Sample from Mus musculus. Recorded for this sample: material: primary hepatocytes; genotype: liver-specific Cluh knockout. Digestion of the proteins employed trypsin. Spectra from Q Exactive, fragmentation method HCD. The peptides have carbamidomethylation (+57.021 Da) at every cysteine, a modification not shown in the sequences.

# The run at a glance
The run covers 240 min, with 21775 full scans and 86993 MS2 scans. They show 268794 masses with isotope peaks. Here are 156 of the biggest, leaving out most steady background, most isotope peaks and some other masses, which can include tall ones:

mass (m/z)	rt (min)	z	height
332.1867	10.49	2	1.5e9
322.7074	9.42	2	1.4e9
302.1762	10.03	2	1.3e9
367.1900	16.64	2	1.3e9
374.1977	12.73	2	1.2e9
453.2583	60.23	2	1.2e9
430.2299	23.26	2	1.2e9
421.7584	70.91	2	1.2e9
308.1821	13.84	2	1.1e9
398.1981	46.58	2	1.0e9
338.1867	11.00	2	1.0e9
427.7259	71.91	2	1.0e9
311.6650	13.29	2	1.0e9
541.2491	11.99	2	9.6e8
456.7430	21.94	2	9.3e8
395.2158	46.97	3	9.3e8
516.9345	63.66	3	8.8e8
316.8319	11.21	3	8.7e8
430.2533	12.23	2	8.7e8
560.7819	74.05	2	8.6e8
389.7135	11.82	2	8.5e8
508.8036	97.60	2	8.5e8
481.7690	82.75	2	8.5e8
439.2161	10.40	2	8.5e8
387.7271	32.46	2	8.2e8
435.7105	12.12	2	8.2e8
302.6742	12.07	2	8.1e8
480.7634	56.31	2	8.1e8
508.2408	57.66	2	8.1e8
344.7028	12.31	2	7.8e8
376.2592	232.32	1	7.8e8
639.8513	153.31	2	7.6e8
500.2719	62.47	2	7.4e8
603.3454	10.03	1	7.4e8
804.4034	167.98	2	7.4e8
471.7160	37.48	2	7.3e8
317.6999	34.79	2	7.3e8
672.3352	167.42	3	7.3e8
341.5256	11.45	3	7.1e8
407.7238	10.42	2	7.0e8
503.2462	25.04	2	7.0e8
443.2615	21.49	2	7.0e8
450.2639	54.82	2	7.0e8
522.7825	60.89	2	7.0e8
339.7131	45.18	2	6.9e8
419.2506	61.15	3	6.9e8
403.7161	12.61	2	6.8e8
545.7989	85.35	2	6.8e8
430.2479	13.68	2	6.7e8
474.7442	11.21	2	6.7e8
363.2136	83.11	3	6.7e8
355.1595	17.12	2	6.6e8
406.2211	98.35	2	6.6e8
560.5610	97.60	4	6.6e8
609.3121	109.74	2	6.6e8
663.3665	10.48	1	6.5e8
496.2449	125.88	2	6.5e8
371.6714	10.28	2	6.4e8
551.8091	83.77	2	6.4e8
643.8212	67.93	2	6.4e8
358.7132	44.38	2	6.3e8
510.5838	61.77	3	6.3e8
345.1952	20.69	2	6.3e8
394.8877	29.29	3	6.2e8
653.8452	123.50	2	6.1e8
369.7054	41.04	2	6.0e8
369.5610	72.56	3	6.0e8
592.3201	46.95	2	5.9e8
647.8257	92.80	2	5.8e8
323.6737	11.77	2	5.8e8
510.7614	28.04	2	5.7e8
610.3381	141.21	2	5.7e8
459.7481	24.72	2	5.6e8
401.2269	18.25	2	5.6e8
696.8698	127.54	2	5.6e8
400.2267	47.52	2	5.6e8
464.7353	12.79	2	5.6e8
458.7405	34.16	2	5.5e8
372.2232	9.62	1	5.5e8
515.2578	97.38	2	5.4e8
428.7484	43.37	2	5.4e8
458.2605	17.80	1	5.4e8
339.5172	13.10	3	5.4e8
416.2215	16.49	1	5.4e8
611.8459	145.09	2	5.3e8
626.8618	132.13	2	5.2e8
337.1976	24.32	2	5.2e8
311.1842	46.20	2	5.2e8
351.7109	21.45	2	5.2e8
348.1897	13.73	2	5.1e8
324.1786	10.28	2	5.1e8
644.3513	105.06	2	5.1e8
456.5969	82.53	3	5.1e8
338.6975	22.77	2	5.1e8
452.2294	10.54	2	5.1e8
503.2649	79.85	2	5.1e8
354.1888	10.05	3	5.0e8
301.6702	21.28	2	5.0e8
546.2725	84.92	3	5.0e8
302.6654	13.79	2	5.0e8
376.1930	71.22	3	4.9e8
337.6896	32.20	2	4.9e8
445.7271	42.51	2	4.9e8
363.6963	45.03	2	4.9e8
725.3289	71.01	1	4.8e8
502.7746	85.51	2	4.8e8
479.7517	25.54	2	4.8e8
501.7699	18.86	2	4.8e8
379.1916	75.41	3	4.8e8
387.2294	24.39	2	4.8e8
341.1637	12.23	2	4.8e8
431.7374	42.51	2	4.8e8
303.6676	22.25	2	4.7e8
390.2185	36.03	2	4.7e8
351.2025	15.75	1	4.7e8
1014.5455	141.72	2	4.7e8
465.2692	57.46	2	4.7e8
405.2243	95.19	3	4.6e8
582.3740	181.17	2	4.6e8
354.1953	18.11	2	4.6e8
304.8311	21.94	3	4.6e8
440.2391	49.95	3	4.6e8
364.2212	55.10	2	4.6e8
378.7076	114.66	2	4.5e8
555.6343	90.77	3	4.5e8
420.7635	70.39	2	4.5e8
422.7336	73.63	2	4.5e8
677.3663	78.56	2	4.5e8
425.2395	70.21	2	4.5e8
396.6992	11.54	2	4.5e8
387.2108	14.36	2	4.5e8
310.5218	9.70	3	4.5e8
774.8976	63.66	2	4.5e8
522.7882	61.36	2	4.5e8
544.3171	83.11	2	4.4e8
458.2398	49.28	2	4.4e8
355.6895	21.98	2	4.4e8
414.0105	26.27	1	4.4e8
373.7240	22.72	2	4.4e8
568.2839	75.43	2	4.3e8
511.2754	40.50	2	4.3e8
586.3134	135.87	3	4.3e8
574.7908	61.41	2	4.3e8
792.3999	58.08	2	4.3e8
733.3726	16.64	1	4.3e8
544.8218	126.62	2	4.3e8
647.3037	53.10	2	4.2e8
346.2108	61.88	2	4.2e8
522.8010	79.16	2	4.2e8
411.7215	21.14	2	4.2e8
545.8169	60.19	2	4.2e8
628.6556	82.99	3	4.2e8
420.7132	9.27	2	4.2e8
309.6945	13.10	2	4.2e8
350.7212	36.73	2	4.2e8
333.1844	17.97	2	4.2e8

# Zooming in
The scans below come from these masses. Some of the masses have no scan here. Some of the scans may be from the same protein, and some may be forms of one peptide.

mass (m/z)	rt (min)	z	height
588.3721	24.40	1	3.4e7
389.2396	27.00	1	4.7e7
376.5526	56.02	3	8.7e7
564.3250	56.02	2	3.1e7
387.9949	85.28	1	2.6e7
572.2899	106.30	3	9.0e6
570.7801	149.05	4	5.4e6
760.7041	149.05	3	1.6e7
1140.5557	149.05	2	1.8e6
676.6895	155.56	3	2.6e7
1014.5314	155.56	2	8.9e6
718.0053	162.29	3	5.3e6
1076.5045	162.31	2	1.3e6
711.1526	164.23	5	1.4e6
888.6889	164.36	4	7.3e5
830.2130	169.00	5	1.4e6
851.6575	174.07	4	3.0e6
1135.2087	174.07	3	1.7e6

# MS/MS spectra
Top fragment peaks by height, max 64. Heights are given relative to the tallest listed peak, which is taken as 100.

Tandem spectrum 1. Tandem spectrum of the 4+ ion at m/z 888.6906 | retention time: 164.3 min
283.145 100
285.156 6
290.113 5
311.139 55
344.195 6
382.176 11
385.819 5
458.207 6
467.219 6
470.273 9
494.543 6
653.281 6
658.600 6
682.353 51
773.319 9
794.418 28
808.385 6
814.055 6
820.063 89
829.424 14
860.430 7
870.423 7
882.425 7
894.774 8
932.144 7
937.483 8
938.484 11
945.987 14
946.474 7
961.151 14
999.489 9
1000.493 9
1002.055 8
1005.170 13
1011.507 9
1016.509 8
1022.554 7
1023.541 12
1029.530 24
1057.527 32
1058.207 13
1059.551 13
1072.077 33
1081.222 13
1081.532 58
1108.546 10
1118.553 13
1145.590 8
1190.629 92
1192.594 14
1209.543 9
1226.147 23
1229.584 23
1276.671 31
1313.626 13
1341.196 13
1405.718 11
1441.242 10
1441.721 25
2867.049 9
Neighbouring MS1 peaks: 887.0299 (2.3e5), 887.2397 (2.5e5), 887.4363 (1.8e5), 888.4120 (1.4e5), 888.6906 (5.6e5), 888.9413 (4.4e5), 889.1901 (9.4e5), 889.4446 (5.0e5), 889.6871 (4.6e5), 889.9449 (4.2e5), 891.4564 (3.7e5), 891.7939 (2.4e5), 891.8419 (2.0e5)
Annotated peaks:
y4: 470.273
y6 +PD: 682.353
y7 +F: 829.424
y9 +SL: 1029.530
y10 +Y: 1192.594
y17++: 1000.493
y21++: 1190.629
y22++ +A: 1226.147
y23++ +T: 1276.671
y24++ +E: 1341.196
y25++ +E: 1405.718
y25+++: 937.483
y26++ +A: 1441.242
y26+++: 961.151
y29+++ +GTM: 1057.527
y30+++ +A: 1081.222
b2 +YF: 311.139
b3 +A: 382.176
b6-H2O: 653.281
a2: 283.145
Ranking:
  YFAGTMAEETAPAVLERHQGSLYSLFPDHSVK (fairly confident, 90%)
Source protein: Regucalcin (Rgn, Q64374)

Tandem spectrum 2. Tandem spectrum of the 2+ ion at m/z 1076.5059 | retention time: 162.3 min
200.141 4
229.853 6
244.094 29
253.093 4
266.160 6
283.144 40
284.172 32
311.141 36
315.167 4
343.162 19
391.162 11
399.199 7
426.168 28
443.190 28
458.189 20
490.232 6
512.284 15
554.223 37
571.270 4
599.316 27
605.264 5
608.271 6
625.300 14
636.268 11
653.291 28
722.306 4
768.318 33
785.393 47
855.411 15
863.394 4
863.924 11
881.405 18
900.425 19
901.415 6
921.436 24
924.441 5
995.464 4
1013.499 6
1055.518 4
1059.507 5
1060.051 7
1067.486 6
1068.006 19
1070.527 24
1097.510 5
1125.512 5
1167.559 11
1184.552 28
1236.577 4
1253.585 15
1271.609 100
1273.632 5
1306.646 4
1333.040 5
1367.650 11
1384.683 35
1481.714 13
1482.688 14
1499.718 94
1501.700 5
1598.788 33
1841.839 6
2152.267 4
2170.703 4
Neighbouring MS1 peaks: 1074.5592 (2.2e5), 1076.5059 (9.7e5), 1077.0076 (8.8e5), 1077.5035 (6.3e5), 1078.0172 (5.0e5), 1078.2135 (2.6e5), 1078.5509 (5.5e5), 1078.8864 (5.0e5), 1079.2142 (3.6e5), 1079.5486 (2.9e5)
Annotated peaks:
y2 +HK: 284.172
y3 +D: 399.199
y4 +L: 512.284
y5 +S: 599.316
y6 +W: 785.393
y7 +D: 900.425
y8 +L: 1013.499
y9 +G: 1070.527
y10 +N: 1184.552
y11 +S: 1271.609
y12 +I: 1384.683
y13 +D: 1499.718
y14 +V: 1598.788
y15++ +Q: 863.924
y16 +D: 1841.839
y16++: 921.436
b2 +YF: 311.141
b3 +D: 426.168
b4 +Q: 554.223
b5 +V: 653.291
b6 +D: 768.318
b7 +I: 881.405
y2-H2O: 266.160
y10-NH3: 1167.559
y11-H2O: 1253.585
y12-NH3: 1367.650
y13-H2O: 1481.714
y13-NH3: 1482.688
y15-NH3++: 855.411
b5-NH3: 636.268
b7-H2O: 863.394
a2: 283.144
a5: 625.300
parent-H2O++: 1067.486
parent-NH3++: 1068.006
internal DQ: 244.094
internal DH: 253.093
internal ISN: 315.167
internal DQV: 343.162
internal FDQ: 391.162
internal DQVD: 458.189
internal FDQV: 490.232
Ranking:
  YFDQVDISNGLDWSLDHK (confident, 99%)
Source protein: Regucalcin (Rgn, Q64374)

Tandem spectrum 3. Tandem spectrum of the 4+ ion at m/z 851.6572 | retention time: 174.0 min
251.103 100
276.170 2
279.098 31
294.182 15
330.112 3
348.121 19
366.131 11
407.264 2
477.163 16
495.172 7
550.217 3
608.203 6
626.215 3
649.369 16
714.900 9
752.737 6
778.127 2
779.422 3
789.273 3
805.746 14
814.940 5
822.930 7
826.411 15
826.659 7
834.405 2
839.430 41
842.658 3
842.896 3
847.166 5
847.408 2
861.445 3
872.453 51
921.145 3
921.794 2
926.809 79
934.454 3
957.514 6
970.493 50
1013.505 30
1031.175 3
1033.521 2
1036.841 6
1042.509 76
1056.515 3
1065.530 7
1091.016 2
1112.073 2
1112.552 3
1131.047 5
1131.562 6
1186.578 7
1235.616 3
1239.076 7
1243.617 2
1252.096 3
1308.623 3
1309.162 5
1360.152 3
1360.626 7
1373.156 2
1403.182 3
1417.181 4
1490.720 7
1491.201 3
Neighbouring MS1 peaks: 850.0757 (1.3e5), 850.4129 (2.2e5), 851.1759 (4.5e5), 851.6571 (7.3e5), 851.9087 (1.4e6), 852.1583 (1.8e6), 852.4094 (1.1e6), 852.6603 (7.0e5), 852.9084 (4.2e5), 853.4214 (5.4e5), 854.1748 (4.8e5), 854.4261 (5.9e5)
Annotated peaks:
y2 +FK: 294.182
y3 +I: 407.264
y6 +AGN: 649.369
y8 +PD: 861.445
y13++: 714.900
y14++ +E: 779.422
y15++ +A: 814.940
y22+++: 805.746
y23+++ +T: 839.430
y24+++ +V: 872.453
y25+++ +Y: 926.809
y26+++ +M: 970.493
y27+++ +E: 1013.505
y28+++ +S: 1042.509
b2 +DY: 279.098
b3 +S: 366.131
b4 +E: 495.172
b5 +M: 626.215
b6 +Y: 789.273
y2-H2O: 276.170
b3-H2O: 348.121
b4-H2O: 477.163
b5-H2O: 608.203
a2: 251.103
parent-H2O++++: 847.166
parent-NH3++++: 847.408
Ranking:
  DYSEMYVTCARDGLNAEGLLRQPDAGNIFK (fairly confident, 90%)
Source protein: Regucalcin (Rgn, Q64374)

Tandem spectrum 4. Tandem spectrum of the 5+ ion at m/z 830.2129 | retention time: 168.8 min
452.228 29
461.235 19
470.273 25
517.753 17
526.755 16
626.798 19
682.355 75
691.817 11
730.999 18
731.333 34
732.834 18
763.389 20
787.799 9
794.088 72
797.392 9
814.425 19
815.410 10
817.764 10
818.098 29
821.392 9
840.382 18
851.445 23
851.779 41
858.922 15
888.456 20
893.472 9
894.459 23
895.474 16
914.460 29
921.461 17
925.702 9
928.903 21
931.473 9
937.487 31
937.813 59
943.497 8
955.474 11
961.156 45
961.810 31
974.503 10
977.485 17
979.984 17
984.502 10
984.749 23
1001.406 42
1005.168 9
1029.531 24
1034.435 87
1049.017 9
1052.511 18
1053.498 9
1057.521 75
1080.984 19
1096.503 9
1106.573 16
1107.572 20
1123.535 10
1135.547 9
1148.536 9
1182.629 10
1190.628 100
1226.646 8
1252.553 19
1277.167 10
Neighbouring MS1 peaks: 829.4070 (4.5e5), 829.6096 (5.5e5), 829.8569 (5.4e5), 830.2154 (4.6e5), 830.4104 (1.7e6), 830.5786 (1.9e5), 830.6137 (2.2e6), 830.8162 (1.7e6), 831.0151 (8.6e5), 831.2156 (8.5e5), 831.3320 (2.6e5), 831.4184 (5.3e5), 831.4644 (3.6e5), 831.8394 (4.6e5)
Compared with scan 1, the neutral mass is about 595.29 Da heavier. Shared peaks include scan 1's y4, y6, y9, y21++, y25+++, y26+++ and y29+++. Moved by the same mass: scan 1's b3 to 977.485 (b9 here).
Annotated peaks:
y4: 470.273
y6 +PD: 682.355
y9 +SLF: 1029.531
y19++: 1106.573
y21++ +PA: 1190.628
y21+++: 794.088
y22+++ +A: 817.764
y23+++ +T: 851.445
y24+++ +E: 894.459
y25+++ +E: 937.487
y26+++ +A: 961.156
y29+++ +GTM: 1057.521
b9: 977.485
b10++ +G: 517.753
b11 +T: 1135.547
b16-NH3++: 840.382
y23+++ isotope: 851.779
y25+++ isotope: 937.813
Ranking:
  VDPAGRYFAGTMAEETAPAVLERHQGSLYSLFPDHSVK (fairly confident, 90%)
Source protein: Regucalcin (Rgn, Q64374)

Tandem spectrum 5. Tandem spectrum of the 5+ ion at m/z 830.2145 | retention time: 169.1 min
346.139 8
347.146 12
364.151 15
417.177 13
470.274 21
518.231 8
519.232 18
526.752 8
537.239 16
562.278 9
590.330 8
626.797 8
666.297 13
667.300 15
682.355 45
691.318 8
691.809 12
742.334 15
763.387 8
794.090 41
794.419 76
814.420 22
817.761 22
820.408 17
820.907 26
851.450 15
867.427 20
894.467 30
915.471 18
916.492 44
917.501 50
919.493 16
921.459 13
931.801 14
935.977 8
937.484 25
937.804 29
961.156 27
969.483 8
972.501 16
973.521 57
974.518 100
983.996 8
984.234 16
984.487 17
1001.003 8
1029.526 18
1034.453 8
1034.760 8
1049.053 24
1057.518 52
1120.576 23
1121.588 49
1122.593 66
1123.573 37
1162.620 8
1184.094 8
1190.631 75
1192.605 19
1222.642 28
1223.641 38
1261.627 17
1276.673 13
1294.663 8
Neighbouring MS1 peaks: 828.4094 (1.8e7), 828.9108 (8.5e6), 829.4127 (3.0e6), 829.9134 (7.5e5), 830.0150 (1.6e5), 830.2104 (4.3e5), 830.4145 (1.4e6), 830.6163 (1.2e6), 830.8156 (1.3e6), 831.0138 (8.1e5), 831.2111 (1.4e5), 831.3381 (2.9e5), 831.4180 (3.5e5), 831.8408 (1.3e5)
The same precursor as scan 4 and at about the same time. Recurring here: scan 4's y21++, y21+++, y22+++, y23+++, y24+++, y25+++, y26+++ and y29+++.
Annotated peaks:
y4: 470.274
y6 +PD: 682.355
y10: 1192.605
y16++: 935.977
y21++: 1190.631
y21+++: 794.090
y22+++ +A: 817.761
y23++ +T: 1276.673
y23+++: 851.450
y24+++ +E: 894.467
y25+++ +E: 937.484
y26+++ +A: 961.156
y29+++ +GTM: 1057.518
y21+++ isotope: 794.419
Ranking:
  VDPAGRYFAGTMAEETAPAVLERHQGSLYSLFPDHSVK (fairly confident, 90%)
Source protein: Regucalcin (Rgn, Q64374)

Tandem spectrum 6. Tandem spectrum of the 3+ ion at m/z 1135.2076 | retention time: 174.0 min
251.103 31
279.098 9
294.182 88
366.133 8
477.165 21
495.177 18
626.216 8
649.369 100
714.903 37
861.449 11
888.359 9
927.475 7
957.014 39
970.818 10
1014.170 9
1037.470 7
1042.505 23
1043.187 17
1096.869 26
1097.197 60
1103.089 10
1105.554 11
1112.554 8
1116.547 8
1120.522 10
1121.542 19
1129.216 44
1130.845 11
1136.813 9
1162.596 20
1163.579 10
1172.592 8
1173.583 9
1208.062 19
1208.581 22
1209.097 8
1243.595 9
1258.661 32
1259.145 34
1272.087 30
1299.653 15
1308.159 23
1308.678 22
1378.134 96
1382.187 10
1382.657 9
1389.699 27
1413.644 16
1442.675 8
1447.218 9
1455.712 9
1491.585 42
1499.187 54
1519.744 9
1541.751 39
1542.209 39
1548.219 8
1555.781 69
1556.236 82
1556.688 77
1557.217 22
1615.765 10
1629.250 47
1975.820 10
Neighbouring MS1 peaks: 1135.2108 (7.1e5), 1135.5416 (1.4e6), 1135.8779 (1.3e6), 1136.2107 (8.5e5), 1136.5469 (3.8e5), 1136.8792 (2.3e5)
Same neutral mass as scan 3, at another charge and at about the same time. The peaks in common include that scan's b2, b3, b4, b5, y2, y6, y8 and y13++.
Annotated peaks:
y2 +FK: 294.182
y6: 649.369
y8 +PD: 861.449
y13++: 714.903
y18++: 957.014
y23++: 1258.661
y24++ +V: 1308.159
y25++ +Y: 1389.699
y27++ +EM: 1519.744
y29+++ +YS: 1096.869
b2 +DY: 279.098
b3 +S: 366.133
b4 +E: 495.177
b5 +M: 626.216
b7 +YV: 888.359
b12: 1491.585
b17: 1975.820
b21++: 1208.062
b22++ +Q: 1272.087
b24++ +PD: 1378.134
b25++ +A: 1413.644
b27++ +GN: 1499.187
b29++ +IF: 1629.250
y24-NH3++: 1299.653
b4-H2O: 477.165
a2: 251.103
parent-H2O+++: 1129.216
y29+++ isotope: 1097.197
Ranking:
  DYSEMYVTCARDGLNAEGLLRQPDAGNIFK (confident, 98%)
Source protein: Regucalcin (Rgn, Q64374)

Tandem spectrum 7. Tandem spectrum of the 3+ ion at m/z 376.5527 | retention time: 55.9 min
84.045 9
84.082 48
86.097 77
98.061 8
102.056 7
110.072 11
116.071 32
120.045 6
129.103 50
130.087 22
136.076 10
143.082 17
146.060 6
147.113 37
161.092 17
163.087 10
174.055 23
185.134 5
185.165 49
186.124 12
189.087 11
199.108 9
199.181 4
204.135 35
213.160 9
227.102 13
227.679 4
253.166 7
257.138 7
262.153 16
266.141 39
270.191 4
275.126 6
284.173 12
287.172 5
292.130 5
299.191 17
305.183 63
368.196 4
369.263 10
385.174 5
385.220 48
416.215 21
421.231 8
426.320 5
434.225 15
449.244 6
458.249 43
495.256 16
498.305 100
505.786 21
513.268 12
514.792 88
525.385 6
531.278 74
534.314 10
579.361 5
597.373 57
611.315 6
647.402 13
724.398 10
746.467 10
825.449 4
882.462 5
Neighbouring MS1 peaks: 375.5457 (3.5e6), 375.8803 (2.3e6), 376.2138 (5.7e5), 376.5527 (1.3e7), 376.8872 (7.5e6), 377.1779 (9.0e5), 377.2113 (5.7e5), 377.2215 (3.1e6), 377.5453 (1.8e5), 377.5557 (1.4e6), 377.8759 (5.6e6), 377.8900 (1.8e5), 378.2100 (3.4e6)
Annotated peaks:
y1 +K: 147.113
y2 +G: 204.135
y3 +T: 305.183
y4 +E: 434.225
y5 +P: 531.278
y5++: 266.141
y8++ +RLD: 458.249
y9++ +I: 514.792
b2 +VI: 213.160
b3 +R: 369.263
b3++: 185.134
b5 +LD: 597.373
b5++: 299.191
y1-H2O: 129.103
y1-NH3: 130.087
y2-H2O: 186.124
y3-H2O: 287.172
y4-H2O: 416.215
y5-H2O: 513.268
y5-H2O++: 257.138
y8-H2O++: 449.244
y9-H2O++: 505.786
b5-H2O: 579.361
a2: 185.165
internal PE-CO: 199.108
internal PE: 227.102
internal IR: 270.191
internal PETG: 385.174
internal RLD: 385.220
internal IRLD: 498.305
E-H2O immonium: 84.045
K-NH3 immonium: 84.082
L/I immonium: 86.097
E immonium: 102.056
Ranking:
  VIRLDPETGK (confident, 99%)
Source protein: Regucalcin (Rgn, Q64374)

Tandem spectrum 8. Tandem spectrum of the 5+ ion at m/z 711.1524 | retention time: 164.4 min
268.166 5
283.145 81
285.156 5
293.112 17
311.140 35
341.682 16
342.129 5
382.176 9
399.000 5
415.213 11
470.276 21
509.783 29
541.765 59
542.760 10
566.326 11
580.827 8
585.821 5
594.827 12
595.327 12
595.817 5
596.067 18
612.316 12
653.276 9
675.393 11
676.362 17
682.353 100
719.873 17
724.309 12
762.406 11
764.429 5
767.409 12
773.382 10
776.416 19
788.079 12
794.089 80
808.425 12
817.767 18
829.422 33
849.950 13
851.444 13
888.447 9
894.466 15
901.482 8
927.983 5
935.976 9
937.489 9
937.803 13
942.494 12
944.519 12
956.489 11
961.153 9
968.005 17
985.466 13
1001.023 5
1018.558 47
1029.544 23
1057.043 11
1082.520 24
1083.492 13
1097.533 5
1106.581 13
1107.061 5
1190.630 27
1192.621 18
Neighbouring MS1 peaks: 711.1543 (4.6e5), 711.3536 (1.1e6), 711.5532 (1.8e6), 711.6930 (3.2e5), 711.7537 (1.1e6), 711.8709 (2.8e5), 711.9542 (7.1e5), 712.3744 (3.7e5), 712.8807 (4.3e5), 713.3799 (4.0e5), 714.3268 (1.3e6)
The same neutral mass as scan 1, at another charge and at about the same time. The peaks in common include that scan's b3, y4, y6, y7, y9, y21++, y25+++ and y26+++.
Annotated peaks:
y4: 470.276
y6 +PD: 682.353
y6++: 341.682
y7 +F: 829.422
y7++: 415.213
y8 +L: 942.494
y9 +S: 1029.544
y10 +Y: 1192.621
y16++: 935.976
y18++ +LE: 1057.043
y19++ +V: 1106.581
y21++ +PA: 1190.630
y21+++: 794.089
y22+++ +A: 817.767
y23+++ +T: 851.444
y24+++ +E: 894.466
y25+++ +E: 937.489
y26+++ +A: 961.153
b2 +YF: 311.140
b3 +A: 382.176
b6-H2O: 653.276
b7-H2O: 724.309
a2: 283.145
internal PAV: 268.166
Ranking:
  YFAGTMAEETAPAVLERHQGSLYSLFPDHSVK (confident, 99%)
Source protein: Regucalcin (Rgn, Q64374)

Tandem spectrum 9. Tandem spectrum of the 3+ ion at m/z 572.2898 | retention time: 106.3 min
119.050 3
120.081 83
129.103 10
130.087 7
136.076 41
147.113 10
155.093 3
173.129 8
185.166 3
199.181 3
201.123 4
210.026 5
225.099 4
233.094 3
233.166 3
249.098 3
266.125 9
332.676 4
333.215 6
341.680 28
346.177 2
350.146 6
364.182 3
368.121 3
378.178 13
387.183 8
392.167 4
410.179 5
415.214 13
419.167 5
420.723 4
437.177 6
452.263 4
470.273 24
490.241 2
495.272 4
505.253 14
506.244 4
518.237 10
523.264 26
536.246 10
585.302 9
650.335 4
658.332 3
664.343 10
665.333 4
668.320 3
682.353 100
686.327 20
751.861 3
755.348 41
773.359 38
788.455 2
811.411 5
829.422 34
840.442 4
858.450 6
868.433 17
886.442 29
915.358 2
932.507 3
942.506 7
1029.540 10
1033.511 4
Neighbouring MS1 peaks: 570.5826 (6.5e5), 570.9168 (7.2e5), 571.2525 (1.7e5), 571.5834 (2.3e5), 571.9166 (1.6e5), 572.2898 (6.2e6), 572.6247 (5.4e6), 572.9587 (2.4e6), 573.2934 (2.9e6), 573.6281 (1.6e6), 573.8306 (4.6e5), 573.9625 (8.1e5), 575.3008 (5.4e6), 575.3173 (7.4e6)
Against scan 8, this peptide measures about 1836.88 Da lighter. Recurring here: scan 8's y4, y6, y6++, y7, y7++, y8 and y9.
Annotated peaks:
y1 +K: 147.113
y3 +SV: 333.215
y4 +H: 470.273
y5 +D: 585.302
y6 +P: 682.353
y6++: 341.680
y7 +F: 829.422
y7++: 415.214
y8 +L: 942.506
y9 +S: 1029.540
b2 +HQ: 266.125
b4 +GS: 410.179
b5 +L: 523.264
b6 +Y: 686.327
b7 +S: 773.359
b7++: 387.183
b8 +L: 886.442
b9 +F: 1033.511
y1-H2O: 129.103
y1-NH3: 130.087
y4-H2O: 452.263
y6-H2O: 664.343
y6-NH3: 665.333
y6-H2O++: 332.676
y7-H2O: 811.411
b2-NH3: 249.098
b4-H2O: 392.167
b5-H2O: 505.253
b6-H2O: 668.320
b7-H2O: 755.348
b7-H2O++: 378.178
b8-H2O: 868.433
a5: 495.272
a6: 658.332
a8: 858.450
internal SL-CO: 173.129
internal SL: 201.123
internal HS: 225.099
internal PDH: 350.146
internal PDHS: 437.177
internal PDHSV: 536.246
F immonium: 120.081
Y immonium: 136.076
Ranking:
  HQGSLYSLFPDHSVK (confident, 99%)
Source protein: Regucalcin (Rgn, Q64374)

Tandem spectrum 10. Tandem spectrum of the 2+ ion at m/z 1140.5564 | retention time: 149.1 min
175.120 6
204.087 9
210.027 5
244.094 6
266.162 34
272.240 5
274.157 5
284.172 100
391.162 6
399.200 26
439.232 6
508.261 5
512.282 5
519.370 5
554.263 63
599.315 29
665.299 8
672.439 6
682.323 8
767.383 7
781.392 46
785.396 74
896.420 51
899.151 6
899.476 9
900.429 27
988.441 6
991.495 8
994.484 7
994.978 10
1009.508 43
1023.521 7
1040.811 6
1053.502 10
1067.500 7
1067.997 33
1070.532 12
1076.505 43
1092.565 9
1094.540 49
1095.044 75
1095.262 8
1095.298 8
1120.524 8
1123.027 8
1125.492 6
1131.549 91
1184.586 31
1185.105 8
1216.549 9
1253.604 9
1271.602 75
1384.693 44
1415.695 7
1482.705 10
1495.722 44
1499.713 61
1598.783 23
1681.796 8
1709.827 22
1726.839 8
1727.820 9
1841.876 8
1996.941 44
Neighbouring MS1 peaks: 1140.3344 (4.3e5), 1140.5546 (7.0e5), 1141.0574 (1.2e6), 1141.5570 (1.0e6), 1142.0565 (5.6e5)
Against scan 2, the neutral mass is about 128.10 Da heavier. Recurring here: that scan's y6, y7, y9, y11, y12, y13, y14 and y16. Shifted by that mass: that scan's b2 to 439.232 (b3 here), b3 to 554.263 (b4 here), b4 to 682.323 (b5 here), b5 to 781.392 (b6 here), b6 to 896.420 (b7 here).
Annotated peaks:
y2 +HK: 284.172
y3 +D: 399.200
y4 +L: 512.282
y5 +S: 599.315
y6 +W: 785.396
y7 +D: 900.429
y9 +GL: 1070.532
y10 +N: 1184.586
y11 +S: 1271.602
y12 +I: 1384.693
y13 +D: 1499.713
y14 +V: 1598.783
y15 +Q: 1726.839
y16 +D: 1841.876
y17++ +F: 994.978
y18++ +Y: 1076.505
b3 +KYF: 439.232
b4 +D: 554.263
b5 +Q: 682.323
b6 +V: 781.392
b7 +D: 896.420
b8 +I: 1009.508
b13: 1495.722
b14 +W: 1681.796
b17 +SLD: 1996.941
b18++ +H: 1067.500
y2-H2O: 266.162
y6-H2O: 767.383
y9-NH3: 1053.502
y11-H2O: 1253.604
y13-NH3: 1482.705
y15-NH3: 1709.827
y18-NH3++: 1067.997
b2-H2O: 274.157
b5-NH3: 665.299
b8-H2O: 991.495
parent-H2O++: 1131.549
internal DQ: 244.094
internal FDQ: 391.162
Ranking:
  KYFDQVDISNGLDWSLDHK (confident, 99%)
Source protein: Regucalcin (Rgn, Q64374)

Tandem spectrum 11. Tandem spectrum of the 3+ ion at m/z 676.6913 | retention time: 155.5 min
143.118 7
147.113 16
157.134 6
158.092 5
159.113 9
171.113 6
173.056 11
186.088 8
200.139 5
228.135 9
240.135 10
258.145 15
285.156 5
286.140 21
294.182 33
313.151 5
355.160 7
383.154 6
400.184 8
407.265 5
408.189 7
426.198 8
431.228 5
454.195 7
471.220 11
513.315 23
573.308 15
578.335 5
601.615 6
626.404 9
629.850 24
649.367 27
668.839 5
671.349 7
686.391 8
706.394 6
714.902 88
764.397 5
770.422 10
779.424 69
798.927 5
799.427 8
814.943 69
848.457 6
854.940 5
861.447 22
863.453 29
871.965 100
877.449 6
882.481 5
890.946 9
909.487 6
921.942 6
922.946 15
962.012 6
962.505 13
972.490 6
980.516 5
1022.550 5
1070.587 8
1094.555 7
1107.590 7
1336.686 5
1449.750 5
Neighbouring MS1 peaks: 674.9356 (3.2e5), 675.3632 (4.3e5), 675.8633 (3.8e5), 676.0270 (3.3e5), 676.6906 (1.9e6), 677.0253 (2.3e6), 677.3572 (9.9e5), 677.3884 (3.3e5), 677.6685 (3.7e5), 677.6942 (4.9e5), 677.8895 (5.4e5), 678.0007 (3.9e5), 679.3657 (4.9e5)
Against scan 3, this peptide measures about 1375.55 Da lighter. Shared peaks include that scan's y2, y3, y6, y8, y13++, y14++ and y15++.
Annotated peaks:
y1 +K: 147.113
y2 +F: 294.182
y3 +I: 407.265
y5 +GN: 578.335
y6 +A: 649.367
y7 +D: 764.397
y8 +P: 861.447
y8++: 431.228
y10++ +RQ: 573.308
y11++ +L: 629.850
y12++ +L: 686.391
y13++ +G: 714.902
y14++ +E: 779.424
y15++ +A: 814.943
y16++ +N: 871.965
b2 +DG: 173.056
b3 +L: 286.140
b4 +N: 400.184
b5 +A: 471.220
y9-NH3: 972.490
y13-NH3++: 706.394
y14-H2O++: 770.422
y16-NH3++: 863.453
b4-NH3: 383.154
b5-NH3: 454.195
a3: 258.145
internal GL-CO: 143.118
internal NA-CO: 158.092
internal GL: 171.113
internal NA: 186.088
internal LN-CO: 200.139
internal LN: 228.135
internal GLN: 285.156
Ranking:
  DGLNAEGLLRQPDAGNIFK (confident, 99%)
Source protein: Regucalcin (Rgn, Q64374)

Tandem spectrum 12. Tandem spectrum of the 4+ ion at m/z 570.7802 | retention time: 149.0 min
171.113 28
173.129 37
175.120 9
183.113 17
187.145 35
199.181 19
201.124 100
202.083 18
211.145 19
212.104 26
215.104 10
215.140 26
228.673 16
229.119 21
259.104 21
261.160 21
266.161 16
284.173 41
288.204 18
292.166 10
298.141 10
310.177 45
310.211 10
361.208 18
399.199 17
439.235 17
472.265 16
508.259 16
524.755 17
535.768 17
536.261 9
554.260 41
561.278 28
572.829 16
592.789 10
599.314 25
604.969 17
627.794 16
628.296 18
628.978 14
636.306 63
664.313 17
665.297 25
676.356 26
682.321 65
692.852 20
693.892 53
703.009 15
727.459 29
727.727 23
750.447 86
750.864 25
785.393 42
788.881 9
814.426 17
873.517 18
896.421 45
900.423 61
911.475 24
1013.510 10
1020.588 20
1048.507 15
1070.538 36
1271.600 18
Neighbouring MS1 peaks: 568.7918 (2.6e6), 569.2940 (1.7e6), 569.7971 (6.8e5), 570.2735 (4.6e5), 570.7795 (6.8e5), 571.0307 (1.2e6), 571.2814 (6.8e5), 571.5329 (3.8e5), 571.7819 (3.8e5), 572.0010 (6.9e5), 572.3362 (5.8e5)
The same neutral mass as scan 10, at another charge and at about the same time. Shared peaks include that scan's b7, y2, y3, y5, y6, y7, y9 and y11.
Annotated peaks:
y2 +HK: 284.173
y3 +D: 399.199
y5 +SL: 599.314
y6 +W: 785.393
y7 +D: 900.423
y8 +L: 1013.510
y9 +G: 1070.538
y9++: 535.768
y10++ +N: 592.789
y11 +S: 1271.600
y11++: 636.306
y12++ +I: 692.852
b2 +KY: 292.166
b3 +F: 439.235
b4 +D: 554.260
b5 +Q: 682.321
b7 +VD: 896.421
y2-H2O: 266.161
y11-NH3++: 627.794
b5-H2O: 664.313
b5-NH3: 665.297
internal SNG: 259.104
y11-NH3++ isotope: 628.296
Ranking:
  KYFDQVDISNGLDWSLDHK (confident, 99%)
Source protein: Regucalcin (Rgn, Q64374)

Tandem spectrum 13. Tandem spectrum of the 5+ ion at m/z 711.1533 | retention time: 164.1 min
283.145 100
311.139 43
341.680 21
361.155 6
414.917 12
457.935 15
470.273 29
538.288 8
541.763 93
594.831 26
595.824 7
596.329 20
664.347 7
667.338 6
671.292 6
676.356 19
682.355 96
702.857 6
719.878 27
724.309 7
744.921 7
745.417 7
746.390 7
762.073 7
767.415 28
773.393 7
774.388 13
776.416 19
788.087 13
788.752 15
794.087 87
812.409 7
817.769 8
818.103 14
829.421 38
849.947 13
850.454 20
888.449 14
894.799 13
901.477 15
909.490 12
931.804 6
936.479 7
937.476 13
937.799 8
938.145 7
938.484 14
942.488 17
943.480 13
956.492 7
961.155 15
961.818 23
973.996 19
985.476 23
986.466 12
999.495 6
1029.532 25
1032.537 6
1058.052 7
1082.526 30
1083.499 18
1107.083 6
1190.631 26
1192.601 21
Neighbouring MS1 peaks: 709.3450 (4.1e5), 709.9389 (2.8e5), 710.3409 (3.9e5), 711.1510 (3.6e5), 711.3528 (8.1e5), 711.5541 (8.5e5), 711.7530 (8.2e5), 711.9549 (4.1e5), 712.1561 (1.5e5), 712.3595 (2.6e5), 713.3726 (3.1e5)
Same neutral mass as scan 1, in a different charge state and at about the same time. The peaks in common include scan 1's y4, y6, y7, y9, y10, y21++, y25+++ and y26+++.
Annotated peaks:
y4: 470.273
y6 +PD: 682.355
y6++: 341.680
y7 +F: 829.421
y9 +SL: 1029.532
y10 +Y: 1192.601
y17+++: 667.338
y21++: 1190.631
y21+++: 794.087
y22+++ +A: 817.769
y25+++ +EET: 937.476
y26+++ +A: 961.155
b2 +YF: 311.139
b6: 671.292
y6-H2O: 664.347
b7-H2O: 724.309
a2: 283.145
internal AGTM: 361.155
y22+++ isotope: 818.103
Ranking:
  YFAGTMAEETAPAVLERHQGSLYSLFPDHSVK (fairly confident, 90%)
Source protein: Regucalcin (Rgn, Q64374)

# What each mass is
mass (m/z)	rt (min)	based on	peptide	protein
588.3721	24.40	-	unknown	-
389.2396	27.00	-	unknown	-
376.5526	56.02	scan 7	VIRLDPETGK	Rgn
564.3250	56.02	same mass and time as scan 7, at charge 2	VIRLDPETGK	Rgn
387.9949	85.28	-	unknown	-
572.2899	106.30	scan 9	HQGSLYSLFPDHSVK	Rgn
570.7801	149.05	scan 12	KYFDQVDISNGLDWSLDHK	Rgn
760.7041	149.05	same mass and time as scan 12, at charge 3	KYFDQVDISNGLDWSLDHK	Rgn
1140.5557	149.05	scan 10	KYFDQVDISNGLDWSLDHK	Rgn
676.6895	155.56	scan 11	DGLNAEGLLRQPDAGNIFK	Rgn
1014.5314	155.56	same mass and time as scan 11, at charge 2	DGLNAEGLLRQPDAGNIFK	Rgn
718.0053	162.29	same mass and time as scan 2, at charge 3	YFDQVDISNGLDWSLDHK	Rgn
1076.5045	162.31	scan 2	YFDQVDISNGLDWSLDHK	Rgn
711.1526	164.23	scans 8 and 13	YFAGTMAEETAPAVLERHQGSLYSLFPDHSVK	Rgn
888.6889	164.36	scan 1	YFAGTMAEETAPAVLERHQGSLYSLFPDHSVK	Rgn
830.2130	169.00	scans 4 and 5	VDPAGRYFAGTMAEETAPAVLERHQGSLYSLFPDHSVK	Rgn
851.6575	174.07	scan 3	DYSEMYVTCARDGLNAEGLLRQPDAGNIFK	Rgn
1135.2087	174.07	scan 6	DYSEMYVTCARDGLNAEGLLRQPDAGNIFK	Rgn

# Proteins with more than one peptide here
- Scans 1, 2, 3, 4, 5, 6, 7, 8, 9, 10, 11, 12 and 13: 8 peptides of Regucalcin (Rgn, Q64374). These scans cover residues 107-163, 224-233 and 254-283 of its 299 residues.